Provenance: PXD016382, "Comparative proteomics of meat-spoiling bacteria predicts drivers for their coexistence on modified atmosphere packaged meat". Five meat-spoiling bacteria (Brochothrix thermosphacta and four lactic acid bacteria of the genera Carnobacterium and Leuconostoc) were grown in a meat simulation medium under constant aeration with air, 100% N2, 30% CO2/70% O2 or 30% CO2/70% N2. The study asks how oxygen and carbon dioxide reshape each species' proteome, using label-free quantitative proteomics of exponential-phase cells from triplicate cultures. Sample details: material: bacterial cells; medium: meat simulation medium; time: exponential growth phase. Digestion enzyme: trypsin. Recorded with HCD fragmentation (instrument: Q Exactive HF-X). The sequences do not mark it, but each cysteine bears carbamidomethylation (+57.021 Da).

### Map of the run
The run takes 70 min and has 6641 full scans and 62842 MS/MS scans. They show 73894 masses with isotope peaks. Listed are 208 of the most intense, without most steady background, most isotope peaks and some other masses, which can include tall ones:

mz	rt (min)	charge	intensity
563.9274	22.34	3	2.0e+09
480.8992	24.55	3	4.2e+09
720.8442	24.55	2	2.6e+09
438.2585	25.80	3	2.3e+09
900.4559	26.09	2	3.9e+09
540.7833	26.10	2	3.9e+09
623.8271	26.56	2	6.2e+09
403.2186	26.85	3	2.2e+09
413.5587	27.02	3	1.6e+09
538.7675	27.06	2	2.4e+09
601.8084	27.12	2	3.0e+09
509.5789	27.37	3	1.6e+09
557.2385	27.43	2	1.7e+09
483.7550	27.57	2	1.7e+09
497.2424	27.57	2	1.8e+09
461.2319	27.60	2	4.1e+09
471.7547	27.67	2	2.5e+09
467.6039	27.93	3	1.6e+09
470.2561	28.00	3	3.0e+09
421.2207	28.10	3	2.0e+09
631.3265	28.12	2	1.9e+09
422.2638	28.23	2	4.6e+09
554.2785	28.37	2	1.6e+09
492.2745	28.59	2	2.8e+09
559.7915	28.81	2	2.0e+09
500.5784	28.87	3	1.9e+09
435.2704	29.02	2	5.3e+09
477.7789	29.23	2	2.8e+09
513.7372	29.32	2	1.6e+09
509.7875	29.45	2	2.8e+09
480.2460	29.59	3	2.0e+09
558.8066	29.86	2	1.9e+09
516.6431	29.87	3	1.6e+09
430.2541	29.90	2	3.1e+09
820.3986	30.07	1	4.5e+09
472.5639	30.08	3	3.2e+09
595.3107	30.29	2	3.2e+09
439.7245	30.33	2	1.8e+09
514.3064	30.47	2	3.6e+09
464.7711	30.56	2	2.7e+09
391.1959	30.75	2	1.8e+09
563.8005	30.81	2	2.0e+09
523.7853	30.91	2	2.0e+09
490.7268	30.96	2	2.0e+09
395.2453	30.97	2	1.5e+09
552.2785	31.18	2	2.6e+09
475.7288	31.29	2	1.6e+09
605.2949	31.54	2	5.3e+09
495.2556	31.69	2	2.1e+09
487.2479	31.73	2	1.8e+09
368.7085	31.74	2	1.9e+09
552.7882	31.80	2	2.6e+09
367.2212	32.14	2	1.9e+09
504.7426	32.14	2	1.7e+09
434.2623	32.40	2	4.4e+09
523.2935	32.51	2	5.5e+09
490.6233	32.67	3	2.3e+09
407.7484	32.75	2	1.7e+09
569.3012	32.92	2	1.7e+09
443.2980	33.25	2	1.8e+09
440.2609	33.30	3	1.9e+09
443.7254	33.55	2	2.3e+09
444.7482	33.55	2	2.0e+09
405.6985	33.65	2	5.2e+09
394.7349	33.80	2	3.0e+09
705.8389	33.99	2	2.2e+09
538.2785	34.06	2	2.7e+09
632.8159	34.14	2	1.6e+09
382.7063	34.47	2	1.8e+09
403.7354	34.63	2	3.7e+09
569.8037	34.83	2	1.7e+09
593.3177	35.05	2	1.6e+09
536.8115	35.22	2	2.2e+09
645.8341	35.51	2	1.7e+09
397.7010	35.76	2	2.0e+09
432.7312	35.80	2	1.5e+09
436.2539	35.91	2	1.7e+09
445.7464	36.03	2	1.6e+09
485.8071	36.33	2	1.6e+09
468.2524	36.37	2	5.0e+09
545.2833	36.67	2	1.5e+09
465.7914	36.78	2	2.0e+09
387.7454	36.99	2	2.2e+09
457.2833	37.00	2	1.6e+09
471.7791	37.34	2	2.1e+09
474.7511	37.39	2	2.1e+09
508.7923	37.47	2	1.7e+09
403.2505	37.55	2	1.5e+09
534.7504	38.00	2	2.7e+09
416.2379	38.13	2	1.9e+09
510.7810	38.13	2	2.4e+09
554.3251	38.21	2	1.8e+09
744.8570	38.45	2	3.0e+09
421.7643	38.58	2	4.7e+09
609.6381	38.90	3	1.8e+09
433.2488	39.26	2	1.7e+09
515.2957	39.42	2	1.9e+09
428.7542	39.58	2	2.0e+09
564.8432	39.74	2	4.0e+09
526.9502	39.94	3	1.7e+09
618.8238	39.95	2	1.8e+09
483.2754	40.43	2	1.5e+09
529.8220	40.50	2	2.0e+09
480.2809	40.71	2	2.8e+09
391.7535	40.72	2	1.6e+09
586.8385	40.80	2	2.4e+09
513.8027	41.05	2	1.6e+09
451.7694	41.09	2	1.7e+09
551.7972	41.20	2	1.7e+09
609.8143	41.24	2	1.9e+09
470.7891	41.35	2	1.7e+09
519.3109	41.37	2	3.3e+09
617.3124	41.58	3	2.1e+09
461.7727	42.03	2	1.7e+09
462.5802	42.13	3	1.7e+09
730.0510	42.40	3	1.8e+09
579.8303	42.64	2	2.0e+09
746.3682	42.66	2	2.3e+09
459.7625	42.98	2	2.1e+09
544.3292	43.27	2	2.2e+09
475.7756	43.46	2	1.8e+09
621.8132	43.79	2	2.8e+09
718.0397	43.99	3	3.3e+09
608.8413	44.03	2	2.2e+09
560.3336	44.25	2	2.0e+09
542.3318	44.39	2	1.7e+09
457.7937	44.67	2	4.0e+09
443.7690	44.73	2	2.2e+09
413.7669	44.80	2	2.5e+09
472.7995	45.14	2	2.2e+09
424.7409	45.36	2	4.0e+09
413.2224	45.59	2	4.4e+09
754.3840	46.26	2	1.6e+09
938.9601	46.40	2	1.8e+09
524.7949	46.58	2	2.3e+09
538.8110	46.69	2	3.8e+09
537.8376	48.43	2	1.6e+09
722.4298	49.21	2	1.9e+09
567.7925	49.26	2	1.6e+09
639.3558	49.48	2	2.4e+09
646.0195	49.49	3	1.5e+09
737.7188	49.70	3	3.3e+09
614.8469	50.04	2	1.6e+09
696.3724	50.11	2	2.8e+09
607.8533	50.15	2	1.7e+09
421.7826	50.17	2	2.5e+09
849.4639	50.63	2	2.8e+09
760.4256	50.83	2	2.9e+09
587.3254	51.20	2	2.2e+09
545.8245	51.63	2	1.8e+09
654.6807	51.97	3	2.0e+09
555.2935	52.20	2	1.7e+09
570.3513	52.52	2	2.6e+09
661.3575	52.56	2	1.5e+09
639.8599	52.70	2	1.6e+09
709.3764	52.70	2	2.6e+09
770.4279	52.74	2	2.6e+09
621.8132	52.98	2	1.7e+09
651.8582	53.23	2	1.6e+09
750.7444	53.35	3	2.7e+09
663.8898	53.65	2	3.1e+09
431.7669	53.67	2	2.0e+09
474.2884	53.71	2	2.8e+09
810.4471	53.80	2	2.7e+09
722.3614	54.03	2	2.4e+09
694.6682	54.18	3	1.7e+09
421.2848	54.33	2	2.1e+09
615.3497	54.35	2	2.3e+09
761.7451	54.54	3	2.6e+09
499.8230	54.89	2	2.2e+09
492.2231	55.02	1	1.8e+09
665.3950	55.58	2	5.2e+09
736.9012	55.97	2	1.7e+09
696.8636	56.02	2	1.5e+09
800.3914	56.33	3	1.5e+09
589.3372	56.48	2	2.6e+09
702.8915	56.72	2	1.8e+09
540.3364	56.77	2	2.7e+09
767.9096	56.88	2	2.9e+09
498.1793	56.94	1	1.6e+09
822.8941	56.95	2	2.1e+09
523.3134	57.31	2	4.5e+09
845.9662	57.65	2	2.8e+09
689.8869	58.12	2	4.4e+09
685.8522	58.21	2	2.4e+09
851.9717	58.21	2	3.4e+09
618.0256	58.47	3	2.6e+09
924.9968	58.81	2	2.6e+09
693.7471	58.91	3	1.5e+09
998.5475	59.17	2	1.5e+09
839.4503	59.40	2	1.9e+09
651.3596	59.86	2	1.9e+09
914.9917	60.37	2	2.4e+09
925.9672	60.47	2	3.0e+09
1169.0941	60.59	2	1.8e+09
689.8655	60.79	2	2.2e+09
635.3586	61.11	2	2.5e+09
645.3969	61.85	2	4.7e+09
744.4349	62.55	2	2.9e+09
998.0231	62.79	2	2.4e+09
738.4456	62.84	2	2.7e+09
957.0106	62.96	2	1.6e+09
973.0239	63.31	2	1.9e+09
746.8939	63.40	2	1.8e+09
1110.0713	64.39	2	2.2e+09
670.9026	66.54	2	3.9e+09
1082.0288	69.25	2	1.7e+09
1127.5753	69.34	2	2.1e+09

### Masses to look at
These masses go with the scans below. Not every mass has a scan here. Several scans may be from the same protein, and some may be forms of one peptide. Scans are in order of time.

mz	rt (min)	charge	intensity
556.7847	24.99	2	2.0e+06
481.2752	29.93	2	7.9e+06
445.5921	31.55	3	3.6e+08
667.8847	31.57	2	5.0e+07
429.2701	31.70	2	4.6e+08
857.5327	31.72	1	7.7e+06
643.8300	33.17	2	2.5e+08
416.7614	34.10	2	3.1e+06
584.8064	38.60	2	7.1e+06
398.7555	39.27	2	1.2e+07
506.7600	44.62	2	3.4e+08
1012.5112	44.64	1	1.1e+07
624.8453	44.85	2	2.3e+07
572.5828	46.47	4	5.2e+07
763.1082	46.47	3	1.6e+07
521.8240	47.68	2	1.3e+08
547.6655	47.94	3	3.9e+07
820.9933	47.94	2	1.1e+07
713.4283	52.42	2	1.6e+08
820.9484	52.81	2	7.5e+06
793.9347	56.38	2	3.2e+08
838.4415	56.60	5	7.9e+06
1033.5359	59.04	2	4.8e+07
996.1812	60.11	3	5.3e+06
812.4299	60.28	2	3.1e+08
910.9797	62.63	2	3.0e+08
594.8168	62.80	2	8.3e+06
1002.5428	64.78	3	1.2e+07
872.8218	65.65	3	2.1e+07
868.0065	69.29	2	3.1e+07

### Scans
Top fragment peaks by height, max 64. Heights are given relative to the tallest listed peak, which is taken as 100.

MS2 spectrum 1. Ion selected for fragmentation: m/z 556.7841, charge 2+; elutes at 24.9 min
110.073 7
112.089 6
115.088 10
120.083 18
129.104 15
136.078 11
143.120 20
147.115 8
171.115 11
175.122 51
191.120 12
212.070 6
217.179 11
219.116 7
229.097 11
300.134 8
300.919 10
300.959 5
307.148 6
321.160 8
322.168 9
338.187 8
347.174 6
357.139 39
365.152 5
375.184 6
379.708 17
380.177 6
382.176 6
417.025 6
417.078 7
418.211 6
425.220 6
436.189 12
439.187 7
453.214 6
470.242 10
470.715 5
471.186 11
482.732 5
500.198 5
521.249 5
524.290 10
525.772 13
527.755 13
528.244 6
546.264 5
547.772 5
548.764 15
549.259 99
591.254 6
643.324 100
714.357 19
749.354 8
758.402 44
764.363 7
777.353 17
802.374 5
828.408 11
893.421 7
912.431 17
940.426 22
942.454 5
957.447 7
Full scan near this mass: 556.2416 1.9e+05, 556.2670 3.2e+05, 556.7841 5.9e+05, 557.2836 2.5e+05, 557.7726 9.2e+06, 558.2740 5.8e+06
Peak identities: y(6) = 643.324; y(1) = 175.122; a(2) = 143.120; y(7) = 714.357; y(8) = 828.408; b(2) = 171.115; b(5) = 470.242; y(6)(2+) = 322.168; NNA internal = 300.134; y(4) = 418.211; Imm-R-NH3 = 112.089; y(3) = 347.174; b(5)-NH3 = 453.214; b(4)-NH3 = 382.176; y(9) = 942.454
Sequences that fit:
1. GLNNAPQAGDR, probability 99%
From: Translation initiation factor IF-2 (infB, A0AAW9JZQ6)

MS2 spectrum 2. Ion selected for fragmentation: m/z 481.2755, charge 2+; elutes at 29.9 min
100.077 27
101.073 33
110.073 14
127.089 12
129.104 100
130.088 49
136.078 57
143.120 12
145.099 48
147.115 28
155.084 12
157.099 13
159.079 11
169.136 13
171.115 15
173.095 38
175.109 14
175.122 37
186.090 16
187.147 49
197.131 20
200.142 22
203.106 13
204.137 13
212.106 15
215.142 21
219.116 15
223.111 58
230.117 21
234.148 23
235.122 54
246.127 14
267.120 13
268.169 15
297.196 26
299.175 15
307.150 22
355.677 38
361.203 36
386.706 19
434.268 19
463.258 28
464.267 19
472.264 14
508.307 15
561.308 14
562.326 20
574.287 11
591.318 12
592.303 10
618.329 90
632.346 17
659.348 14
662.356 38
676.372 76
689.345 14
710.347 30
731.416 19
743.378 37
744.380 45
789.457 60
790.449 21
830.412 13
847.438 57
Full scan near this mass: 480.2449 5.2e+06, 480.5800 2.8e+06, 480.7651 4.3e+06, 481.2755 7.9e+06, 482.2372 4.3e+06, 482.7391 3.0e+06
Peak identities: y(1)-H2O = 129.104; y(6) = 676.372; y(7) = 789.457; y(1)-NH3 = 130.088; a(2) = 145.099; b(2) = 173.095; Imm-Q = 101.073; y(1) = 147.115; y(2) = 234.148; y(5) = 562.326; y(4) = 434.268; b(3)-H2O = 268.169; y(6)-NH3 = 659.348; b(2)-H2O = 155.084
Sequences that fit:
1. ATLNQSLSK, probability 99%
From: Translation initiation factor IF-2 (infB, A0AAW9JZQ6)

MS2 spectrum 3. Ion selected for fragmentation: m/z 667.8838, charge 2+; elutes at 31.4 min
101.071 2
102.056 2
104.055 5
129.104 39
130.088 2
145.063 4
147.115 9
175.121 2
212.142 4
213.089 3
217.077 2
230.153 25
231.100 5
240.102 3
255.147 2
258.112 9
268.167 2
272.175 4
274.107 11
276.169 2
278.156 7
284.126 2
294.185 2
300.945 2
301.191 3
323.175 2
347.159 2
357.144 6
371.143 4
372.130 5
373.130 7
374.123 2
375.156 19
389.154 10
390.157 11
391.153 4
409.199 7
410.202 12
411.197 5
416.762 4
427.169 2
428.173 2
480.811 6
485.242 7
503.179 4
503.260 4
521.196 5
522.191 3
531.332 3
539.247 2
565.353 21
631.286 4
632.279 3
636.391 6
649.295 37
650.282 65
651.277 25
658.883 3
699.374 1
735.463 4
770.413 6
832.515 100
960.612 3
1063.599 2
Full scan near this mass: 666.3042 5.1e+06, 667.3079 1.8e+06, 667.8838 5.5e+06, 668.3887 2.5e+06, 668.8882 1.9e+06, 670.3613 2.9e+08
Peak identities: y(8) = 832.515; y(5) = 565.353; b(4) = 375.156; b(3) = 274.107; b(5)-H2O = 485.242; b(4)-H2O = 357.144; y(6) = 636.391; y(9)(2+) = 480.811; b(8) = 770.413; y(7) = 735.463; y(2) = 272.175; y(8)(2+) = 416.762; b(2) = 145.063; y(10)(2+) = 531.332; y(9) = 960.612; precursor-H2O(2+) = 658.883; y(1) = 175.121; Imm-E = 102.056; a(4) = 347.159; y(2)-NH3 = 255.147; b(11) = 1063.599; PPV internal = 294.185; PVA internal = 268.167; b(7) = 699.374
Sequences that fit:
1. SGETKPVAPPVPR, probability 99%
From: Translation initiation factor IF-2 (infB, A0AAW9JZQ6)

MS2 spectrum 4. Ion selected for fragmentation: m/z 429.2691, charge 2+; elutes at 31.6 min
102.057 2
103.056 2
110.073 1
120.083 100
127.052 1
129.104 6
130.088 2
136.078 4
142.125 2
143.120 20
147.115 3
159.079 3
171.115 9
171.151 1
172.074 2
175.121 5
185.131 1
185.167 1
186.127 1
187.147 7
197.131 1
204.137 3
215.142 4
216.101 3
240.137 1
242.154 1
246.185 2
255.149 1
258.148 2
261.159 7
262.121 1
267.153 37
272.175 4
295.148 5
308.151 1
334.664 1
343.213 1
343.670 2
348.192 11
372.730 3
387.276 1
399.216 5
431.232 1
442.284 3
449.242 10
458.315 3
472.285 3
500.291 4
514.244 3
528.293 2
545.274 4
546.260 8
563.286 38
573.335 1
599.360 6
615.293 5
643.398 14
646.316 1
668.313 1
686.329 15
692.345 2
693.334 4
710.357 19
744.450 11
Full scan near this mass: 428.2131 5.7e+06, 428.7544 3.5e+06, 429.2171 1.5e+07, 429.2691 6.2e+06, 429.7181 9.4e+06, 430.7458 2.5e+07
Peak identities: y(6) = 643.398; y(7) = 744.450; a(2) = 187.147; y(1) = 175.121; b(2) = 215.142; y(7)(2+) = 372.730; y(4) = 458.315; b(2)-H2O = 197.131; y(3) = 387.276
Sequences that fit:
1. ITGQAIVR, probability 90%
From: Translation initiation factor IF-2 (infB, A0AAW9JZQ6)
Likely interfering peptide: FFNTSGGK (2+), giving y(1) = 147.115; y(2) = 204.137; y(3) = 261.159; b(2) = 295.148; y(4) = 348.192; y(5) = 449.242; y(6) = 563.286; y(7) = 710.357

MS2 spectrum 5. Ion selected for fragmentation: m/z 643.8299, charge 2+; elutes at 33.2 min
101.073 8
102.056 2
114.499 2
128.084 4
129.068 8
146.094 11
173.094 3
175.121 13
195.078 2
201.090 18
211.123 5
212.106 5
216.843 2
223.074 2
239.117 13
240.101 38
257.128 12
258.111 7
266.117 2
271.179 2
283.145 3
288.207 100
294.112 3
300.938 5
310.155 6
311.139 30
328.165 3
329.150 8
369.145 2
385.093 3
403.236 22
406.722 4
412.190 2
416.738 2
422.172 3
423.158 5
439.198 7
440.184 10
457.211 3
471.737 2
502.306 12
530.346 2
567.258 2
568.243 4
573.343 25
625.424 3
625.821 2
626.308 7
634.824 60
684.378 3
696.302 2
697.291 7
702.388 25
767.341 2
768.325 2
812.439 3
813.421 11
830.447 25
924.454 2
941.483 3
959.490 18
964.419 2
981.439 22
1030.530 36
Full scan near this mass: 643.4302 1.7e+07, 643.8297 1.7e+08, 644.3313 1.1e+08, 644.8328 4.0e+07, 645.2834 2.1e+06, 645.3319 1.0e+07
Peak identities: y(2) = 288.207; precursor-H2O(2+) = 634.824; b(2)-NH3 = 240.101; y(9) = 1030.530; b(3)-NH3 = 311.139; y(6) = 702.388; y(7) = 830.447; y(5) = 573.343; b(9)-H2O = 981.439; y(3) = 403.236; AE internal = 201.090; y(8) = 959.490; y(1) = 175.121; b(2)-H2O = 239.117; y(4) = 502.306; b(2) = 257.128; y(7)-NH3 = 813.421; b(4)-NH3 = 440.184; QAE internal = 329.150; a(1) = 101.073; b(6)-NH3 = 697.291; EQ internal = 258.111; b(4)-H2O = 439.198; b(3)-H2O = 310.155; y(7)-H2O(2+) = 406.722; b(5)-NH3 = 568.243; b(3) = 328.165; y(6)-H2O = 684.378; b(4) = 457.211; y(8)-H2O = 941.483; AE-CO internal = 173.094; y(7)-H2O = 812.439; b(6)-H2O = 696.302; Imm-E = 102.056; b(5)-H2O = 567.258; b(7)-NH3 = 768.325; y(8)-NH3(2+) = 471.737; y(2)-NH3 = 271.179; b(7)-H2O = 767.341
Sequences that fit:
1. QQAEQEAVDIR, probability 99%
From: Translation initiation factor IF-2 (infB, A0AAW9JZQ6)

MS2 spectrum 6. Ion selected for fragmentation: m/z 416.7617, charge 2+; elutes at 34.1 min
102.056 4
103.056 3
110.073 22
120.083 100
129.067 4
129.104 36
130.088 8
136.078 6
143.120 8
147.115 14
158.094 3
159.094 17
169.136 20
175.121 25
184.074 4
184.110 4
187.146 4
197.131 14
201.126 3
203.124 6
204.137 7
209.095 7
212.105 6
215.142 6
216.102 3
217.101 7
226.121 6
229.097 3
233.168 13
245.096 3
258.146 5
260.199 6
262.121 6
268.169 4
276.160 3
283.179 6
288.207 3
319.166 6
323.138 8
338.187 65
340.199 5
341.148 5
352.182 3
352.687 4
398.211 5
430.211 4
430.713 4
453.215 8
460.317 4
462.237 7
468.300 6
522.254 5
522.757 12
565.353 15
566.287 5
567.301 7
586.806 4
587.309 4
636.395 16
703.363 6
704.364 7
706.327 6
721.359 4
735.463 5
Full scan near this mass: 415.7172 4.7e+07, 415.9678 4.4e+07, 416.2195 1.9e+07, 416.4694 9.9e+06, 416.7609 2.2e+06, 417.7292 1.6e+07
Relative to scan 3, this peptide measures about 502.24 Da lighter. The peaks in common include scan 3's y(1), y(5), y(6) and y(7). Moved by the same mass: that scan's b(7) to 197.131 (b(2) here), b(8) to 268.169 (b(3) here).
Peak identities: y(1) = 175.121; a(2) = 169.136; y(6) = 636.395; y(5) = 565.353; b(2) = 197.131; y(5)(2+) = 283.179; y(4) = 468.300; y(7) = 735.463; b(3) = 268.169; y(1)-NH3 = 158.094
Sequences that fit:
1. PVAPPVPR, probability 98%
From: Translation initiation factor IF-2 (infB, A0AAW9JZQ6)

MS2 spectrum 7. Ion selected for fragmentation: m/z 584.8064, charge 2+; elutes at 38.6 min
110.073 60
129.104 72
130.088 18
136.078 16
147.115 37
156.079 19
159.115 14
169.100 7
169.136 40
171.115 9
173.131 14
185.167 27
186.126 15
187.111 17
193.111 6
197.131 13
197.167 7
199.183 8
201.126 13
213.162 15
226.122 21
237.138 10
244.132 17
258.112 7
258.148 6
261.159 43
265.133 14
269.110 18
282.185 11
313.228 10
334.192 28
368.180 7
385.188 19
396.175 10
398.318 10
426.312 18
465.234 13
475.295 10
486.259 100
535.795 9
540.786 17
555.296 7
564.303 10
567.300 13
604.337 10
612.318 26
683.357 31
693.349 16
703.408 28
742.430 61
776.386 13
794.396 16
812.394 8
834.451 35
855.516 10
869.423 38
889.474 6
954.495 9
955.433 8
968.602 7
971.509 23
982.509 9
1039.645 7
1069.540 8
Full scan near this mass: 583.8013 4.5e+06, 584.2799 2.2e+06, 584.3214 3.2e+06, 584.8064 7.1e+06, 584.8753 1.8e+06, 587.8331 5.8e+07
Peak identities: b(5) = 486.259; Imm-H = 110.073; y(9) = 869.423; y(7) = 683.357; y(6) = 612.318; y(1) = 156.079; y(3) = 385.188; b(2) = 187.111; y(8)-H2O = 794.396; a(2) = 159.115; b(3)-H2O = 282.185; y(10) = 982.509; y(8) = 812.394; y(11) = 1069.540; b(2)-H2O = 169.100; y(5) = 555.296; GEA internal = 258.112; SLG internal = 258.148
Sequences that fit:
1. VSLGEAGGITQH, probability 99%
From: Translation initiation factor IF-2 (infB, A0AAW9JZQ6)

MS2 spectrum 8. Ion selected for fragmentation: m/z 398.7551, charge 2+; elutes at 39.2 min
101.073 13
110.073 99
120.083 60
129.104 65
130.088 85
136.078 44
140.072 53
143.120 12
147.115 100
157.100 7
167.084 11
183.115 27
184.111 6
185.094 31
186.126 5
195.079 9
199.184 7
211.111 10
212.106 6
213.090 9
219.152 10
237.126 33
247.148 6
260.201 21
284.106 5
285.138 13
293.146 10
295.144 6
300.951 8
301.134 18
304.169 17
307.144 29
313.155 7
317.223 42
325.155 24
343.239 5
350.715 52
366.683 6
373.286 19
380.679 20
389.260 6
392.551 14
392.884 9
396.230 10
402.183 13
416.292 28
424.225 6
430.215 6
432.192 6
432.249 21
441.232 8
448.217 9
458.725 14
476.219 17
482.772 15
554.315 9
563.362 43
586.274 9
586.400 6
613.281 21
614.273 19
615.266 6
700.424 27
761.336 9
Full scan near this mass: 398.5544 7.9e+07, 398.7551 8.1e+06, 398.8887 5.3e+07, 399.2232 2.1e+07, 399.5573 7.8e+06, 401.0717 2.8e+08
Peak identities: y(1) = 147.115; y(1)-NH3 = 130.088; y(1)-H2O = 129.104; b(3)-H2O = 307.144; a(2) = 183.115; b(3) = 325.155; y(2) = 260.201; y(3) = 373.286; a(4) = 396.230; b(2) = 211.111; y(5) = 586.400; b(4) = 424.225; y(6)(2+) = 343.239
Sequences that fit:
1. E(-h2o)VNVIIK, probability 90%
From: Translation initiation factor IF-2 (infB, A0AAW9JZQ6)

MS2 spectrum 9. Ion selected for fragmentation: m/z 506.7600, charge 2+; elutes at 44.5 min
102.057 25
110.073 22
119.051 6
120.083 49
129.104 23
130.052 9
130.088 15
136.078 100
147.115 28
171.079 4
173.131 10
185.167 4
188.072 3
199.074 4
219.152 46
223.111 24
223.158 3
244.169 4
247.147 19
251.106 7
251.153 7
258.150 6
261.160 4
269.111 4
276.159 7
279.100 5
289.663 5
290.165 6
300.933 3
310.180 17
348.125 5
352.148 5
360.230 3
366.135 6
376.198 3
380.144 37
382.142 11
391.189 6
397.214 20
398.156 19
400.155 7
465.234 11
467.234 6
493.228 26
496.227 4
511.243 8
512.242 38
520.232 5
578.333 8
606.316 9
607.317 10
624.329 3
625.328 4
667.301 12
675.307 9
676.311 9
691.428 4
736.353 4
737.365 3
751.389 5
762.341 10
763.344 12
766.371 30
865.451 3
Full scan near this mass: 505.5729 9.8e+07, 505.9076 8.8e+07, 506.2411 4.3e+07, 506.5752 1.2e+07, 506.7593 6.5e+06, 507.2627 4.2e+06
Peak identities: Imm-F = 120.083; a(2) = 219.152; y(6) = 766.371; y(1) = 147.115; Imm-E = 102.057; y(1)-H2O = 129.104; b(2) = 247.147; y(1)-NH3 = 130.088; y(5) = 667.301; y(2) = 276.159; y(3) = 391.189; y(2)-H2O = 258.150; y(4) = 520.232; b(6) = 737.365
Sequences that fit:
1. FVVFEDEK, probability 99%
From: Translation initiation factor IF-2 (infB, A0AAW9JZQ6)
Likely interfering peptide: EMHLLESYDSYK (3+), giving y(2) = 310.180; y(3) = 397.214; b(3) = 398.156; b(4) = 511.243; y(4) = 512.242; b(5) = 624.329; y(5) = 675.307; y(6) = 762.341

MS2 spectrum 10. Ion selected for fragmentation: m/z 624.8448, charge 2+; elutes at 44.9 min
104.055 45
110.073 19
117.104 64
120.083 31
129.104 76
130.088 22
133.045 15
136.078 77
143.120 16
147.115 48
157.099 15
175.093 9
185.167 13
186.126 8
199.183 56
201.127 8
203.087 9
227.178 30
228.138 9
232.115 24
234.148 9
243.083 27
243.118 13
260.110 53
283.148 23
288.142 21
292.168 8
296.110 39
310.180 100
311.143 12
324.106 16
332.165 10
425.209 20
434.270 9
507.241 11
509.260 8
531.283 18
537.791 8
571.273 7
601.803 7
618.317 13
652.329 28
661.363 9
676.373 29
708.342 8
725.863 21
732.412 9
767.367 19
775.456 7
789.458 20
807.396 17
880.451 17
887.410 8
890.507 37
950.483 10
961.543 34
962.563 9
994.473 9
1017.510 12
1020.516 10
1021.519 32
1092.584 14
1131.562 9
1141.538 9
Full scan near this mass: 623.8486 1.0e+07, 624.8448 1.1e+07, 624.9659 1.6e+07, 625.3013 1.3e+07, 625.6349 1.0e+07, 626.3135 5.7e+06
Against scan 2, the neutral mass is about 287.14 Da heavier. The peaks in common include that scan's y(1), y(2), y(4), y(6) and y(7).
Peak identities: a(2) = 129.104; y(1) = 147.115; Imm-M = 104.055; y(8) = 890.507; y(9) = 961.543; y(6) = 676.373; y(1)-NH3 = 130.088; b(3) = 288.142; y(7) = 789.458; b(2) = 157.099; y(10) = 1092.584; y(2) = 234.148; y(4) = 434.270; y(10)-H2O(2+) = 537.791
Sequences that fit:
1. GVMATLNQSLSK, probability 99%
From: Translation initiation factor IF-2 (infB, A0AAW9JZQ6)

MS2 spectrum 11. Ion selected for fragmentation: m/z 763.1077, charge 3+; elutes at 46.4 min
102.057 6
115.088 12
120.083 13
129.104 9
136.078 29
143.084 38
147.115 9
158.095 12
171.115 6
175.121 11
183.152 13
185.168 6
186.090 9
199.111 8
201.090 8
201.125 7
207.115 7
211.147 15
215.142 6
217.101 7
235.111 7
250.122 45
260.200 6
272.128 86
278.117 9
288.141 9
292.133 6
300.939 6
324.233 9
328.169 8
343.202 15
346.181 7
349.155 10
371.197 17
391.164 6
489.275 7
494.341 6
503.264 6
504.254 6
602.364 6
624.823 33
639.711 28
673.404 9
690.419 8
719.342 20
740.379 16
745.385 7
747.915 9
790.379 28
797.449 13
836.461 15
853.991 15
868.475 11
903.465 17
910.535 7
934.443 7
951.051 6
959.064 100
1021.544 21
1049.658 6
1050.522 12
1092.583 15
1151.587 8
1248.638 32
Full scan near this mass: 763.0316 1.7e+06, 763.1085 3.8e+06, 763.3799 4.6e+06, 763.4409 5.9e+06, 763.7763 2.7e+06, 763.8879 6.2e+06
Peak identities: y(18)(2+) = 959.064; b(3) = 272.128; b(2) = 143.084; b(4) = 371.197; y(7) = 740.379; a(4) = 343.202; y(16)(2+) = 853.991; y(15)(2+) = 797.449; a(2) = 115.088; y(1)-NH3 = 158.095; y(8) = 868.475; y(1) = 175.121; PII internal = 324.233; y(14)(2+) = 747.915; y(17)(2+) = 910.535; PIIVA internal = 494.341; Imm-E = 102.057
Sequences that fit:
1. AAEVPIIVAVNKVDKPGANPER, probability 90%
From: Translation initiation factor IF-2 (infB, A0AAW9JZQ6)
Likely interfering peptide: NYPTFLASEAQER (2+), giving b(2) = 278.117; y(4) = 503.264; y(6) = 719.342; y(7) = 790.379; y(8) = 903.465; y(10) = 1151.587; y(11) = 1248.638

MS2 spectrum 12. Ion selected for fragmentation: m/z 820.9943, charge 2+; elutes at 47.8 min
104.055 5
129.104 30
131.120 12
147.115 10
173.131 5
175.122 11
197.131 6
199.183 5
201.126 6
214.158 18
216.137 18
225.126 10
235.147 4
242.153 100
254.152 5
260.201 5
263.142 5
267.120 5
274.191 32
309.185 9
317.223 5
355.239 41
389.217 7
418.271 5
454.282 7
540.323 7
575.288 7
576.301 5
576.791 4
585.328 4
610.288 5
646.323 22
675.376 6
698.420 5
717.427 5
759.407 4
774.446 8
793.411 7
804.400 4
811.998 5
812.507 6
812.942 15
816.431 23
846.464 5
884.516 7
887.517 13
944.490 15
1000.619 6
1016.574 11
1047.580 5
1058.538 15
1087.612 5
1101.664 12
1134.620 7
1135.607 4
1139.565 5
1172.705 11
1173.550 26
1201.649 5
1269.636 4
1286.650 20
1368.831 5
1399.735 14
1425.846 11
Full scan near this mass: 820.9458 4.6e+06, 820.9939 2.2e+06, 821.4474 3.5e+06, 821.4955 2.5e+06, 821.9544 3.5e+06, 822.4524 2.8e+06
Peak identities: y(1)-H2O = 129.104; b(2) = 216.137; y(10) = 1101.664; y(11) = 1172.705; y(14) = 1425.846; y(1) = 147.115; y(7) = 774.446; b(6) = 540.323; y(6) = 675.376; y(9) = 1000.619; y(4) = 418.271; y(2) = 260.201; y(13) = 1368.831
Sequences that fit:
1. SKGPVATLLVQEGTLK, probability 99%
From: Translation initiation factor IF-2 (infB, A0AAW9JZQ6)
Likely interfering peptide: IQIIDNGAGIAADDVR (2+), giving y(1) = 175.122; b(2) = 242.153; y(2) = 274.191; b(3) = 355.239; y(3) = 389.217; y(5) = 575.288; y(6) = 646.323; y(7) = 759.407; y(8) = 816.431; y(10) = 944.490; y(11) = 1058.538; y(13) = 1286.650; y(14) = 1399.735

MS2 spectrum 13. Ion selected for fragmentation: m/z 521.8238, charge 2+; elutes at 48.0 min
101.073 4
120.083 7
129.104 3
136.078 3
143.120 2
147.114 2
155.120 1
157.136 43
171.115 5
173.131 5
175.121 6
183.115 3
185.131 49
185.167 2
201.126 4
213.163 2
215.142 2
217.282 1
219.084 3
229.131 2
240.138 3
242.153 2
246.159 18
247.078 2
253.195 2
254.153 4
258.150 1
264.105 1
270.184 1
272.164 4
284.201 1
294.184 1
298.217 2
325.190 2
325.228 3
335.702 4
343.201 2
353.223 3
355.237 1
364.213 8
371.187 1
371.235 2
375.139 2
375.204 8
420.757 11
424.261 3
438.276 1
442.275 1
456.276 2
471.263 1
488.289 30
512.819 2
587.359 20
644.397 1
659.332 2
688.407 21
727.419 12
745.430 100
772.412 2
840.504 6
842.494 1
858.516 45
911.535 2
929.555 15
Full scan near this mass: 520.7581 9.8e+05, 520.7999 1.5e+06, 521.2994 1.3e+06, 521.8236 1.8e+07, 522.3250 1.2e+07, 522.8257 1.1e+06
Peak identities: y(7) = 745.430; b(2) = 185.131; y(8) = 858.516; a(2) = 157.136; y(4) = 488.289; y(6) = 688.407; y(5) = 587.359; y(2) = 246.159; y(9) = 929.555; y(7)-H2O = 727.419; y(8)-H2O(2+) = 420.757; y(7)-H2O(2+) = 364.213; y(3) = 375.204; y(1) = 175.121; y(8)-H2O = 840.504; LG internal = 171.115; TV-CO internal = 173.131; LGT internal = 272.164; y(6)-H2O(2+) = 335.702; TV internal = 201.126; LGT-H2O internal = 254.153; TV-H2O internal = 183.115; GTV-H2O internal = 240.138; ALG internal = 242.153; VI-CO internal = 185.167; LGTV internal = 371.235; b(3) = 298.217; ALGT internal = 343.201; precursor-H2O(2+) = 512.819; LG-CO internal = 143.120; y(9)-H2O = 911.535; y(9)-H2O(2+) = 456.276; VI internal = 213.163; y(2)-NH3 = 229.131; y(5)(2+) = 294.184; b(5)-H2O = 438.276; b(4) = 355.237; y(4)-NH3 = 471.263; GTV internal = 258.150
Sequences that fit:
1. LALGTVIEAR, probability 50%
2. LAIGTVIEAR, probability 50%
I/L variants: identical fragment masses.
From: Translation initiation factor IF-2 (infB, A0AAW9JZQ6)

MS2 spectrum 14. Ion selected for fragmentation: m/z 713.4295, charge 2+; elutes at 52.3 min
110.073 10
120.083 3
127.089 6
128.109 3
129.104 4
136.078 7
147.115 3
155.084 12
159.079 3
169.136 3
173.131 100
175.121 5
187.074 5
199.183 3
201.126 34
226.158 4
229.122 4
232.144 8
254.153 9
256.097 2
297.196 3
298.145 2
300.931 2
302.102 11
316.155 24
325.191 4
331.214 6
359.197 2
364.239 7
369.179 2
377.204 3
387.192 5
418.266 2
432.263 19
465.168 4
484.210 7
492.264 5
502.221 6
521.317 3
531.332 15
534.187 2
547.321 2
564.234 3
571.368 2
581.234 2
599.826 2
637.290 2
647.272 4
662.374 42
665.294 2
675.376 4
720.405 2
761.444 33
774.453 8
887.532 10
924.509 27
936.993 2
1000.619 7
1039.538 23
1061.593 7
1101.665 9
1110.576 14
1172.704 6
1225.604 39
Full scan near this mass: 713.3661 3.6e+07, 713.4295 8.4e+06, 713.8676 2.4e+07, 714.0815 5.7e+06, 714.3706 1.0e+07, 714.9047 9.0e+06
Relative to scan 12, the neutral mass is about 215.13 Da lighter. The peaks in common include scan 12's y(1), y(6), y(7), y(9), y(10) and y(11). Moved by the same mass: that scan's b(6) to 325.191 (b(4) here).
Peak identities: b(2) = 155.084; y(8) = 887.532; b(3) = 254.153; y(10) = 1101.665; y(7) = 774.453; y(9) = 1000.619; y(11) = 1172.704; a(2) = 127.089; b(4) = 325.191; y(1)-H2O = 129.104; y(6) = 675.376; a(3) = 226.158; a(4) = 297.196; y(1) = 147.115; b(6)-H2O = 521.317; y(5) = 547.321
Sequences that fit:
1. GPVATLLVQEGTLK, probability 90%
From: Translation initiation factor IF-2 (infB, A0AAW9JZQ6)
Likely interfering peptide: SIDADYVMVTVGR (2+), giving y(1) = 175.121; b(2) = 201.126; y(2) = 232.144; b(3) = 316.155; y(3) = 331.214; b(4) = 387.192; y(4) = 432.263; b(5) = 502.221; y(5) = 531.332; y(6) = 662.374; y(7) = 761.444; y(8) = 924.509; y(9) = 1039.538; y(10) = 1110.576; y(11) = 1225.604

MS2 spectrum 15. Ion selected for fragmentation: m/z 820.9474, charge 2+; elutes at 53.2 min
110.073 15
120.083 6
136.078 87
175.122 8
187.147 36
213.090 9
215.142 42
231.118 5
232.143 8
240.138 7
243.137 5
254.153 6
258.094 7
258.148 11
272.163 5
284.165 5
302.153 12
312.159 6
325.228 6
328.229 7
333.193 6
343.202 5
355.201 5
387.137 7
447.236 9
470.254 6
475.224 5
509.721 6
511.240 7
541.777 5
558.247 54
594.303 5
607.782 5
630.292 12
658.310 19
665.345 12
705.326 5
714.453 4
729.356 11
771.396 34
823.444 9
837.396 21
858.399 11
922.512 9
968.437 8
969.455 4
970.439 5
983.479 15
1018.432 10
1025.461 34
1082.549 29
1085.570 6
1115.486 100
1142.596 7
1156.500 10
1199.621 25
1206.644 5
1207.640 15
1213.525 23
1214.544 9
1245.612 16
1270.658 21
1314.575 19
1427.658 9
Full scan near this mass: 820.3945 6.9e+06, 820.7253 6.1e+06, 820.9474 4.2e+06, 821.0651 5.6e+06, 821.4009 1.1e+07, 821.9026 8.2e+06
Peak identities: Imm-Y = 136.078; y(11) = 1199.621; y(12) = 1270.658; b(3) = 258.148; y(8) = 922.512; y(7) = 823.444; y(1) = 175.122; b(3)-H2O = 240.138; y(10) = 1142.596; y(9) = 1085.570; GTI-H2O internal = 254.153; Imm-F = 120.083; GTIA internal = 343.202; GTI internal = 272.163
Sequences that fit:
1. VGTIAGGYVTEGFITR, probability 99%
From: Translation initiation factor IF-2 (infB, A0AAW9JZQ6)
Likely interfering peptide: IEMHFLPDVYVPCEVCHGTR (3+), giving b(2) = 243.137; y(3) = 333.193; y(4) = 470.254; b(4) = 511.240; b(5) = 658.310; y(6) = 729.356; b(6) = 771.396; y(7) = 858.399; b(8) = 983.479; y(8) = 1018.432; b(9) = 1082.549; y(9) = 1115.486; b(10) = 1245.612

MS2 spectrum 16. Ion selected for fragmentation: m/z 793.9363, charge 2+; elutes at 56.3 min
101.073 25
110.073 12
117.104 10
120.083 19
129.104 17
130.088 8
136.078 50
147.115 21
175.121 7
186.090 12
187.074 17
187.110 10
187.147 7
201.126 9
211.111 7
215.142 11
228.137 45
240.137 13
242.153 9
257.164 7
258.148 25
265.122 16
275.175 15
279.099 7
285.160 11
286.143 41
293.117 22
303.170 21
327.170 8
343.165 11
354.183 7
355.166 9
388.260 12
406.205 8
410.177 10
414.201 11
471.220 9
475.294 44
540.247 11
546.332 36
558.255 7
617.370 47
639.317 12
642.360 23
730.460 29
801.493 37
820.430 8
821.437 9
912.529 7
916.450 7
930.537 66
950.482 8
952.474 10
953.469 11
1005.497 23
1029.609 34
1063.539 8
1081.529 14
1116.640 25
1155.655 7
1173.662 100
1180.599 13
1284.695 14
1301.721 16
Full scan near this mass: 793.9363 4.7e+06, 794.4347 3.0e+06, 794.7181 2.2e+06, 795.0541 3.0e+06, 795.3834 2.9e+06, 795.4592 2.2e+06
Peak identities: y(12) = 1173.662; y(9) = 930.537; y(6) = 617.370; VQ internal = 228.137; y(4) = 475.294; b(3) = 286.143; y(8) = 801.493; y(5) = 546.332; y(10) = 1029.609; y(7) = 730.460; a(3) = 258.148; y(11) = 1116.640; Imm-Q = 101.073; y(13)-H2O(2+) = 642.360; y(1) = 147.115; y(1)-H2O = 129.104; b(2) = 187.074; y(13) = 1301.721; y(2) = 275.175; y(13)-NH3 = 1284.695; y(3) = 388.260; b(7)-H2O = 639.317; QG internal = 186.090; b(4) = 414.201; b(6)-H2O = 540.247; b(10)-NH3 = 953.469; VQG internal = 285.160; DVQ internal = 343.165; SV internal = 187.110; SL internal = 201.126; LQ internal = 242.153; y(1)-NH3 = 130.088; b(6) = 558.255; y(12)-H2O = 1155.655; y(2)-H2O = 257.164; y(9)-H2O = 912.529
Sequences that fit:
1. ADVQGSVEALAASLQK, probability 99%
From: Translation initiation factor IF-2 (infB, A0AAW9JZQ6)

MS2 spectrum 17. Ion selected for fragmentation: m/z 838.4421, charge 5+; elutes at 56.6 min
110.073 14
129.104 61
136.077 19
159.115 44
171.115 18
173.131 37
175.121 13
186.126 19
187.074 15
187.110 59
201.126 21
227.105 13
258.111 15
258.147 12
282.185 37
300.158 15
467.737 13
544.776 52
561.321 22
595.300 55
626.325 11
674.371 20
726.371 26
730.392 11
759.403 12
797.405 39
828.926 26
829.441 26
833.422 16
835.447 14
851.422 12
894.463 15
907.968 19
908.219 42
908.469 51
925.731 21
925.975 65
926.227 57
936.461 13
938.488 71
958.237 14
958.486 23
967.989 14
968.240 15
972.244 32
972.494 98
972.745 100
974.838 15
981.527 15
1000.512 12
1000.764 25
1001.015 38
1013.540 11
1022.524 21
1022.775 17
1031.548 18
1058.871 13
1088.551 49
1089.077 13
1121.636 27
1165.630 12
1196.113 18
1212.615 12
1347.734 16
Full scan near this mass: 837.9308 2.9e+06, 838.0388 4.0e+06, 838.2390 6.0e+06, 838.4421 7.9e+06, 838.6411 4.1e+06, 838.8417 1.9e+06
Peak identities: y(17)(2+) = 938.488; b(2) = 187.110; y(11)(2+) = 595.300; y(10)(2+) = 544.776; y(10) = 1088.551; a(2) = 159.115; y(7) = 797.405; b(3)-H2O = 282.185; y(6) = 726.371; y(19)-NH3(2+) = 1022.524; Imm-Y = 136.077; y(15)(2+) = 833.422; LGE internal = 300.158; y(27)(3+) = 974.838; GEA internal = 258.111; Imm-H = 110.073; y(1) = 175.121; y(8)(2+) = 467.737; SLG internal = 258.147; b(11) = 1013.540
Sequences that fit:
1. VSLGEAGGITQHIGAYQIDVDGKPITFLDTPGHAAFTTMR as its M+3 isotope, probability 85%
2. none of these, probability 15%
From: Translation initiation factor IF-2 (infB, A0AAW9JZQ6)

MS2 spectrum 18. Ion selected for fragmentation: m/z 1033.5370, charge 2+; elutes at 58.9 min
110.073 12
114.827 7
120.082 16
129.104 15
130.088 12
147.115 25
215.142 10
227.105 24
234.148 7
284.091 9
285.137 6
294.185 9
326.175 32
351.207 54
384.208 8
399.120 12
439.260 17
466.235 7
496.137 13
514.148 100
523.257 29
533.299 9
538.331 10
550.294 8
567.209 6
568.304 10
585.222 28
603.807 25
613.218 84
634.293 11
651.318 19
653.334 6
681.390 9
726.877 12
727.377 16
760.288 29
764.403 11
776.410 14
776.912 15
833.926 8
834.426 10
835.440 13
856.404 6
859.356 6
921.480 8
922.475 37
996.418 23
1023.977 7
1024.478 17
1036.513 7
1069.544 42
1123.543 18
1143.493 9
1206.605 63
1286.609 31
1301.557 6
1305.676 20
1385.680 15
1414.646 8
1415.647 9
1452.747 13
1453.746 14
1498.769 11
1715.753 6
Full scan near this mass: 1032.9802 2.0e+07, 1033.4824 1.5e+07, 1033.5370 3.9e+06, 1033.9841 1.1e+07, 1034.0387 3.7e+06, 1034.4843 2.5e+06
Peak identities: y(12) = 1286.609; y(1) = 147.115; y(11) = 1123.543; y(13) = 1385.680; y(1)-H2O = 129.104; y(1)-NH3 = 130.088; y(14) = 1498.769; b(5) = 568.304; a(2) = 215.142; y(5) = 533.299; b(6) = 681.390; y(9) = 921.480; b(5)-H2O = 550.294; y(10) = 1036.513; y(2) = 234.148
Sequences that fit:
1. ELPEVLVYSDGMTVADISK, probability 50%
2. ELPEVLVYSDGMTVADLSK, probability 50%
I/L variants: identical fragment masses.
From: Translation initiation factor IF-2 (infB, A0AAW9JZQ6)

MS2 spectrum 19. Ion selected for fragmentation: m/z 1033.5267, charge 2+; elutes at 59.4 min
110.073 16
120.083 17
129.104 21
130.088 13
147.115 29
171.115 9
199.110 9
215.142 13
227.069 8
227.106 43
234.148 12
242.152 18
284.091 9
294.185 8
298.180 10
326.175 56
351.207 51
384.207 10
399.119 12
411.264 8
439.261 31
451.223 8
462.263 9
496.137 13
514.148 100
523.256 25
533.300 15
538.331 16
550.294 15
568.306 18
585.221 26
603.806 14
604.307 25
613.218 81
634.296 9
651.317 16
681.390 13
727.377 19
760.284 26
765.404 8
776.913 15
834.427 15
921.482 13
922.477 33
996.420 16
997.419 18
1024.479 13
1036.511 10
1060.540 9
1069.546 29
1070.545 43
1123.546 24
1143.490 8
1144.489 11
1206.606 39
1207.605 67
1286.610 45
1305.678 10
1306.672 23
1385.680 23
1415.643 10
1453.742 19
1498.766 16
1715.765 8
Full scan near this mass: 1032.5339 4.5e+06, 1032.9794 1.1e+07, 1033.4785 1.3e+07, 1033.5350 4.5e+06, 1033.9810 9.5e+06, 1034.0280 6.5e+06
Peak identities: PEV internal = 326.175; y(12) = 1286.610; LPEV internal = 439.261; y(1) = 147.115; y(11) = 1123.546; y(13) = 1385.680; y(1)-H2O = 129.104; b(5) = 568.306; y(14) = 1498.766; PEVLV internal = 538.331; y(5) = 533.300; b(5)-H2O = 550.294; b(6) = 681.390; y(9) = 921.482; a(2) = 215.142; y(1)-NH3 = 130.088; y(2) = 234.148; y(10) = 1036.511; y(4) = 462.263; b(4)-H2O = 451.223
Sequences that fit:
1. ELPEVLVYSDGMTVADISK, probability 45%
2. ELPEVLVYSDGMTVADLSK, probability 45%
I/L variants: identical fragment masses.
From: Translation initiation factor IF-2 (infB, A0AAW9JZQ6)

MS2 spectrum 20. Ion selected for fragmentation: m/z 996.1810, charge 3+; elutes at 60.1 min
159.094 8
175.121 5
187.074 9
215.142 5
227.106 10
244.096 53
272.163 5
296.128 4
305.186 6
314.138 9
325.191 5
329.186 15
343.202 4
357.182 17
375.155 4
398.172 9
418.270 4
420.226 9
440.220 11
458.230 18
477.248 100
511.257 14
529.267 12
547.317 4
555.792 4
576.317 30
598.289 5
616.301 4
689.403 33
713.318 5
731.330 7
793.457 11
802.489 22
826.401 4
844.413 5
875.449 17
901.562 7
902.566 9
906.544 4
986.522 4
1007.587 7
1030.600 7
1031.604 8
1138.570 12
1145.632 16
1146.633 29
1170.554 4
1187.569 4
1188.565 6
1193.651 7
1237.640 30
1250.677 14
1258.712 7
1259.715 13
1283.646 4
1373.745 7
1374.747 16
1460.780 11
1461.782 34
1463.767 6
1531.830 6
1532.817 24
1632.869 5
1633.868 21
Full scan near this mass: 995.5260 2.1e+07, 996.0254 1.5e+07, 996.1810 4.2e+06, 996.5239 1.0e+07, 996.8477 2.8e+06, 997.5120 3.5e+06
Peak identities: b(11) = 1237.640; y(16)(2+) = 875.449; y(12) = 1250.677; b(10) = 1138.570; y(7) = 793.457; Imm-W = 159.094; y(11) = 1193.651; y(9) = 1007.587; y(3) = 305.186; y(5) = 547.317; y(4) = 418.270; y(8) = 906.544
Sequences that fit:
1. VMQELTEHGLVPESWGGETIFVEISAK, probability 90%
From: Translation initiation factor IF-2 (infB, A0AAW9JZQ6)
Likely interfering peptide: DAGLTASDIDEVILVGGSTR (2+), giving y(1) = 175.121; b(2) = 187.074; b(3) = 244.096; b(4) = 357.182; y(4) = 420.226; b(5) = 458.230; y(5) = 477.248; b(6) = 529.267; y(6) = 576.317; b(7) = 616.301; y(7) = 689.403; b(8) = 731.330; y(8) = 802.489; b(9) = 844.413; y(9) = 901.562; y(10) = 1030.600; y(11) = 1145.632; y(12) = 1258.712; y(13) = 1373.745; y(14) = 1460.780; y(16) = 1632.869

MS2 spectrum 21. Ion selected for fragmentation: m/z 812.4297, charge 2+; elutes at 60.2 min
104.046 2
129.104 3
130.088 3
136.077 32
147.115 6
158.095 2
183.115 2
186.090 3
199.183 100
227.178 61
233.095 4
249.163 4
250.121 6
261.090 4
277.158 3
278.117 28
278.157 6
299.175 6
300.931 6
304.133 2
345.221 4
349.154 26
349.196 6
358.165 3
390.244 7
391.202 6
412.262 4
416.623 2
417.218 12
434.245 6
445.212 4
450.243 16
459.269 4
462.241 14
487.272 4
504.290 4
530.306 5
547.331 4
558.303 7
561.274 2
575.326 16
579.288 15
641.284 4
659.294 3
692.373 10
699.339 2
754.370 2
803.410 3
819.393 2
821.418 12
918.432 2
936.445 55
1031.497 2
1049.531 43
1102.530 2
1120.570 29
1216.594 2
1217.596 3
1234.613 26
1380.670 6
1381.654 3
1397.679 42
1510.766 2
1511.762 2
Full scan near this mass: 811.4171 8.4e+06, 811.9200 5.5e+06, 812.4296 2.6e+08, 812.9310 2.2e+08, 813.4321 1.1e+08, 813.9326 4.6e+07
Peak identities: a(2) = 199.183; b(2) = 227.178; y(8) = 936.445; y(9) = 1049.531; y(12) = 1397.679; Imm-Y = 136.077; y(10) = 1120.570; YN internal = 278.117; y(11) = 1234.613; YNA internal = 349.154; y(4) = 450.243; b(5) = 575.326; y(5) = 579.288; IYNA internal = 462.241; y(7) = 821.418; y(6) = 692.373; b(5)-NH3 = 558.303; b(3) = 390.244; y(1) = 147.115; y(2) = 278.157; y(3) = 349.196; NAI internal = 299.175; YN-CO internal = 250.121; IYN internal = 391.202; IY-CO internal = 249.163; b(4) = 504.290; a(5) = 547.331; NA internal = 186.090; y(11)-NH3 = 1217.596; IY internal = 277.158; y(1)-H2O = 129.104; y(1)-NH3 = 130.088; IDE internal = 358.165; y(8)-H2O = 918.432; y(13)+i = 1511.762; y(12)(2+) = 699.339; y(5)-H2O = 561.274; y(13) = 1510.766; NA-CO internal = 158.095; y(11)-H2O = 1216.594
Sequences that fit:
1. IIYNAIDEIETAMK, probability 99%
From: Translation initiation factor IF-2 (infB, A0AAW9JZQ6)

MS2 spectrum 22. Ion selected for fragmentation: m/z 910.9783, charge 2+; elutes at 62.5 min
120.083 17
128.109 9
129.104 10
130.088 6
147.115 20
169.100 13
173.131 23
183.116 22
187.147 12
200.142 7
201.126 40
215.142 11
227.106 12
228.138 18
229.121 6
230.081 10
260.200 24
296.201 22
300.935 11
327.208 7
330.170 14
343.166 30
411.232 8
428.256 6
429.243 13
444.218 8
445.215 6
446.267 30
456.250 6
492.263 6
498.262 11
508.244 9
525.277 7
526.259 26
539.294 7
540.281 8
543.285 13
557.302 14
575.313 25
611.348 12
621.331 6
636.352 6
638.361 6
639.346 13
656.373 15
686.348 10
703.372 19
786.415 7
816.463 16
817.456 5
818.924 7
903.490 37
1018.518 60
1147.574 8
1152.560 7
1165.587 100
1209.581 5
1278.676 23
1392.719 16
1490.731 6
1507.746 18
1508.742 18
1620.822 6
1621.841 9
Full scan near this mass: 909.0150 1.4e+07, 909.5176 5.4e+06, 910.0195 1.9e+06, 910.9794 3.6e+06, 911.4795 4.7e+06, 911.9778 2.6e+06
Peak identities: y(10) = 1165.587; y(9) = 1018.518; b(2) = 201.126; y(8) = 903.490; LDN internal = 343.166; y(4) = 446.267; b(5)-NH3 = 526.259; y(5) = 575.313; y(2) = 260.200; a(2) = 173.131; y(11) = 1278.676; b(3)-H2O = 296.201; b(2)-H2O = 183.116; y(1) = 147.115; y(6) = 703.372; y(13)+i = 1508.742; NL internal = 228.138; y(13) = 1507.746; Imm-F = 120.083; y(12) = 1392.719; y(7) = 816.463; b(6) = 656.373; TLD internal = 330.170; y(5)-H2O = 557.302; b(4) = 429.243; b(6)-NH3 = 639.346; b(5) = 543.285; TL-CO internal = 187.147; TL internal = 215.142; DN internal = 230.081; y(6)-NH3 = 686.348; y(1)-H2O = 129.104; b(4)-H2O = 411.232; TLDN internal = 444.218; y(10)-H2O = 1147.574; b(5)-H2O = 525.277; b(7)-NH3 = 786.415; NL-CO internal = 200.142; LDNL internal = 456.250; y(4)-H2O = 428.256; y(13)-NH3 = 1490.731; y(14) = 1620.822; b(6)-H2O = 638.361; y(1)-NH3 = 130.088; LD internal = 229.121
Sequences that fit:
1. VTLDNLFDSLQEGELK, probability 99%
From: Translation initiation factor IF-2 (infB, A0AAW9JZQ6)

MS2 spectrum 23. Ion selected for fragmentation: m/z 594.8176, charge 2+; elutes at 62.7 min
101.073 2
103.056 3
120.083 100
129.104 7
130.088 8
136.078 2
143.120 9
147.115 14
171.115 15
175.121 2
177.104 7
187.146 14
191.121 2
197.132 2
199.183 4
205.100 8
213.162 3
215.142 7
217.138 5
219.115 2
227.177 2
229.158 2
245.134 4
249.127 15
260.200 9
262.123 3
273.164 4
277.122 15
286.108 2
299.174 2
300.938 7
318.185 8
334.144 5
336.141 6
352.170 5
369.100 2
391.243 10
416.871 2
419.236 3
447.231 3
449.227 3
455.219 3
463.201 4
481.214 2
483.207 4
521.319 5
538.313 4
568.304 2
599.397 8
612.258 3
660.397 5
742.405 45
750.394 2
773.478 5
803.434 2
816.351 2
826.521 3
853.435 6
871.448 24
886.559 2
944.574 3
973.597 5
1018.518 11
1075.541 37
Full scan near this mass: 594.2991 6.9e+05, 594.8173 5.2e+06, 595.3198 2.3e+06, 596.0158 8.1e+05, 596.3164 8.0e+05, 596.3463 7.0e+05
Peak identities: Imm-F = 120.083; y(6) = 742.405; y(9) = 1075.541; y(7) = 871.448; b(2) = 171.115; FE-CO internal = 249.127; FE internal = 277.122; y(1) = 147.115; y(8) = 1018.518; y(3) = 391.243; y(2) = 260.200; a(2) = 143.120; y(1)-NH3 = 130.088; GF internal = 205.100; b(3) = 318.185; GF-CO internal = 177.104; y(1)-H2O = 129.104; GFM internal = 336.141; y(7)-H2O = 853.435; FGF internal = 352.170; MI-CO internal = 217.138; GFE internal = 334.144; MI internal = 245.134; y(4) = 538.313; b(4) = 447.231; GFMI internal = 449.227; a(4) = 419.236; GFEF internal = 481.214
Sequences that fit:
1. LGFEFGFMIK, probability 99%
From: Translation initiation factor IF-2 (infB, A0AAW9JZQ6)

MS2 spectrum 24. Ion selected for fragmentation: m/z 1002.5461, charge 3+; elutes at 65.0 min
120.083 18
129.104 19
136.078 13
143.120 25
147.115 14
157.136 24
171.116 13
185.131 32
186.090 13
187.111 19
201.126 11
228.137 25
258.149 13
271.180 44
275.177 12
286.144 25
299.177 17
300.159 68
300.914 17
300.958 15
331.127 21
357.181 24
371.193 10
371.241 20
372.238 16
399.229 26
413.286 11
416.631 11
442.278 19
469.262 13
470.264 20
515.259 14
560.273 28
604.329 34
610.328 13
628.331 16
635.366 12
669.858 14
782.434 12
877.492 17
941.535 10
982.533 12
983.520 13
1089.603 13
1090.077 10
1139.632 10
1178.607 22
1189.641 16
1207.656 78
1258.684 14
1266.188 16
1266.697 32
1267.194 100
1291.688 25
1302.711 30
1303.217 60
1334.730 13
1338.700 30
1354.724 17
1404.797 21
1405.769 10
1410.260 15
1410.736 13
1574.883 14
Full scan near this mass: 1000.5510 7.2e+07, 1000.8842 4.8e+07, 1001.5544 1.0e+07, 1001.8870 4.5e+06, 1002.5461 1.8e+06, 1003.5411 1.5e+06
Peak identities: y(11) = 1207.656; VEA internal = 300.159; a(4) = 271.180; y(11)(2+) = 604.329; y(12) = 1338.700; VAAD internal = 357.181; y(1)-H2O = 129.104; b(4) = 299.177; b(7) = 628.331; y(23)(2+) = 1189.641; y(12)(2+) = 669.858; b(6) = 515.259; y(1) = 147.115; b(3) = 186.090; y(27)(2+) = 1410.736; y(4) = 469.262; b(7)-H2O = 610.328; y(9) = 982.533; y(7) = 782.434; y(2)-NH3 = 201.126; b(10) = 941.535
Sequences that fit:
1. GAGITDITVLVVAADDGVMPQTVEAINHAK, probability 90%
From: Translation initiation factor IF-2 (infB, A0AAW9JZQ6)

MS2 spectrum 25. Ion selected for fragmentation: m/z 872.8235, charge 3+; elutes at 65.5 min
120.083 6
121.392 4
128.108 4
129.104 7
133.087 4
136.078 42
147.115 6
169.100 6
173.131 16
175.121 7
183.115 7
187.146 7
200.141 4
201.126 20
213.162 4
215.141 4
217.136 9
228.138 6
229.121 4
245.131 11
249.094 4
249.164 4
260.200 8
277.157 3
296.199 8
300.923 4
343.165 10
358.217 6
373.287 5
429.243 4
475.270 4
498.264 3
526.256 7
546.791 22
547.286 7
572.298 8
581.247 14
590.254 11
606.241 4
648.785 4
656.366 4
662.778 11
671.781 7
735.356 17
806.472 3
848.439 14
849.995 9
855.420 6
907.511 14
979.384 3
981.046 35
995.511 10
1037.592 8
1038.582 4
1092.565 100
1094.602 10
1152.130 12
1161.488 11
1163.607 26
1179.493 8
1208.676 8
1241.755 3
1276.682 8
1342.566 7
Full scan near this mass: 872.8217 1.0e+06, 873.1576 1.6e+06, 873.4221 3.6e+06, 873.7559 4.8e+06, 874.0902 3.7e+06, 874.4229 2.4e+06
Relative to scan 22, this peptide measures about 795.51 Da heavier. Recurring here: that scan's b(2), b(4), b(6), y(1) and y(2). Shifted by that mass: scan 22's y(4) to 1241.755 (y(11) here).
Peak identities: y(17)(2+) = 981.046; b(2) = 201.126; a(2) = 173.131; y(16)(2+) = 907.511; y(20)(2+) = 1152.130; y(19)(2+) = 1094.602; LDN internal = 343.165; y(15)(2+) = 849.995; y(21)(2+) = 1208.676; y(18)(2+) = 1037.592; b(3)-H2O = 296.199; y(2) = 260.200; b(2)-H2O = 183.115; y(3)(2+) = 187.146; y(1)-H2O = 129.104; b(5)-NH3 = 526.256; Imm-F = 120.083; y(1) = 147.115; y(3) = 373.287; b(4) = 429.243; b(6) = 656.366; y(11) = 1241.755; y(14)(2+) = 806.472
Sequences that fit:
1. VTLDNLFDSLQEGELKEVNVIIK, probability 99%
From: Translation initiation factor IF-2 (infB, A0AAW9JZQ6)

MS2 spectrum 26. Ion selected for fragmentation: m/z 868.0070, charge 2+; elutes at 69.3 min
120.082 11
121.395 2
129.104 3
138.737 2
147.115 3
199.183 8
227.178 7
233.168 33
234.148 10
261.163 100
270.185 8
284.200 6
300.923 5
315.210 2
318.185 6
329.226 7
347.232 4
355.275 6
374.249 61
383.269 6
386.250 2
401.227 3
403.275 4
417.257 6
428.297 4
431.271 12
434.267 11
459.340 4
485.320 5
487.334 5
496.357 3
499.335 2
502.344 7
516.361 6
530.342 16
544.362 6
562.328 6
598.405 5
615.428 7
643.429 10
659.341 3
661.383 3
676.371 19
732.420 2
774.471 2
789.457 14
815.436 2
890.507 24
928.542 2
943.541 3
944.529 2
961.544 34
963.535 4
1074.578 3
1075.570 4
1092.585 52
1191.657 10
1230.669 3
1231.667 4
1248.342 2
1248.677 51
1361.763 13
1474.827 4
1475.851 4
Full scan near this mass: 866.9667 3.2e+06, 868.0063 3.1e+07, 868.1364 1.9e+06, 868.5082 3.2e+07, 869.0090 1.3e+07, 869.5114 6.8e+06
Against scan 10, this peptide measures about 486.32 Da heavier. The peaks in common include that scan's y(1), y(2), y(4), y(6), y(7), y(8), y(9) and y(10). Moved by the same mass: that scan's b(2) to 643.429 (b(6) here), b(3) to 774.471 (b(7) here).
Peak identities: b(2) = 261.163; b(3) = 374.249; y(10) = 1092.585; y(12) = 1248.677; y(9) = 961.544; a(2) = 233.168; y(8) = 890.507; y(6) = 676.371; y(7) = 789.457; y(13) = 1361.763; FLLG internal = 431.271; Imm-F = 120.082; y(4) = 434.267; y(11) = 1191.657; y(2) = 234.148; b(6) = 643.429; LGV internal = 270.185; LL-CO internal = 199.183; y(3)-H2O = 329.226; a(6) = 615.428; LL internal = 227.178; LLG internal = 284.200; b(5) = 544.362; LLGV internal = 383.269; y(5) = 562.328; a(5) = 516.361; b(4) = 487.334; a(4) = 459.340; y(12)-H2O+i = 1231.667; y(3) = 347.232; y(6)-NH3 = 659.341; y(1) = 147.115; y(12)-H2O = 1230.669; y(10)-H2O = 1074.578; y(1)-H2O = 129.104; y(9)-H2O = 943.541; LGVM internal = 401.227; b(7) = 774.471; b(9)-H2O = 928.542
Sequences that fit:
1. LFLLGVMATLNQSLSK, probability 99%
From: Translation initiation factor IF-2 (infB, A0AAW9JZQ6)

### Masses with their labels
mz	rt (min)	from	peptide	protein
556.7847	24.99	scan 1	GLNNAPQAGDR	infB
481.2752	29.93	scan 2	ATLNQSLSK	infB
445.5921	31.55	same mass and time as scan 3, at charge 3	SGETKPVAPPVPR	infB
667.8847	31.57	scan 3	SGETKPVAPPVPR	infB
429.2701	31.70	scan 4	ITGQAIVR	infB
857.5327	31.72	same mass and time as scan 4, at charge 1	ITGQAIVR	infB
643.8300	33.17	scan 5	QQAEQEAVDIR	infB
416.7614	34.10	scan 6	PVAPPVPR	infB
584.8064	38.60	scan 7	VSLGEAGGITQH	infB
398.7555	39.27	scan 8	E(-h2o)VNVIIK	infB
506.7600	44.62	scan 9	FVVFEDEK	infB
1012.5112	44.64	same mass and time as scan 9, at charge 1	FVVFEDEK	infB
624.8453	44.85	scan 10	GVMATLNQSLSK	infB
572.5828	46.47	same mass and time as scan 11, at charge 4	AAEVPIIVAVNKVDKPGANPER	infB
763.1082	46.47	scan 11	AAEVPIIVAVNKVDKPGANPER	infB
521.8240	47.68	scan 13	LALGTVIEAR (I or L uncertain)	infB
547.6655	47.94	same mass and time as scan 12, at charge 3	SKGPVATLLVQEGTLK	infB
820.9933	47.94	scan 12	SKGPVATLLVQEGTLK	infB
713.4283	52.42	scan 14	GPVATLLVQEGTLK	infB
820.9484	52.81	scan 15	VGTIAGGYVTEGFITR	infB
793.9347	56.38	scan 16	ADVQGSVEALAASLQK	infB
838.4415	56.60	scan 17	VSLGEAGGITQHIGAYQIDVDGKPITFLDTPGHAAFTTMR as its M+3 isotope	infB
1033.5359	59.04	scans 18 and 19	ELPEVLVYSDGMTVADISK (I or L uncertain)	infB
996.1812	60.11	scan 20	VMQELTEHGLVPESWGGETIFVEISAK	infB
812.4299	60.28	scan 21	IIYNAIDEIETAMK	infB
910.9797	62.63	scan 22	VTLDNLFDSLQEGELK	infB
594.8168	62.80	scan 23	LGFEFGFMIK	infB
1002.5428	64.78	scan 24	GAGITDITVLVVAADDGVMPQTVEAINHAK	infB
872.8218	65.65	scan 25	VTLDNLFDSLQEGELKEVNVIIK	infB
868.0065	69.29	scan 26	LFLLGVMATLNQSLSK	infB

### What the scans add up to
- Scans 1, 2, 3, 4, 5, 6, 7, 8, 9, 10, 11, 12, 13, 14, 15, 16, 17, 18, 19, 20, 21, 22, 23, 24, 25 and 26: 25 peptides of Translation initiation factor IF-2 (infB, A0AAW9JZQ6). These scans cover residues 224-236, 240-258, 271-286, 353-392, 395-473, 501-510, 514-529, 567-585, 609-647, 693-703, 707-720, 731-738, 746-761 and 794-803 of its 825 residues.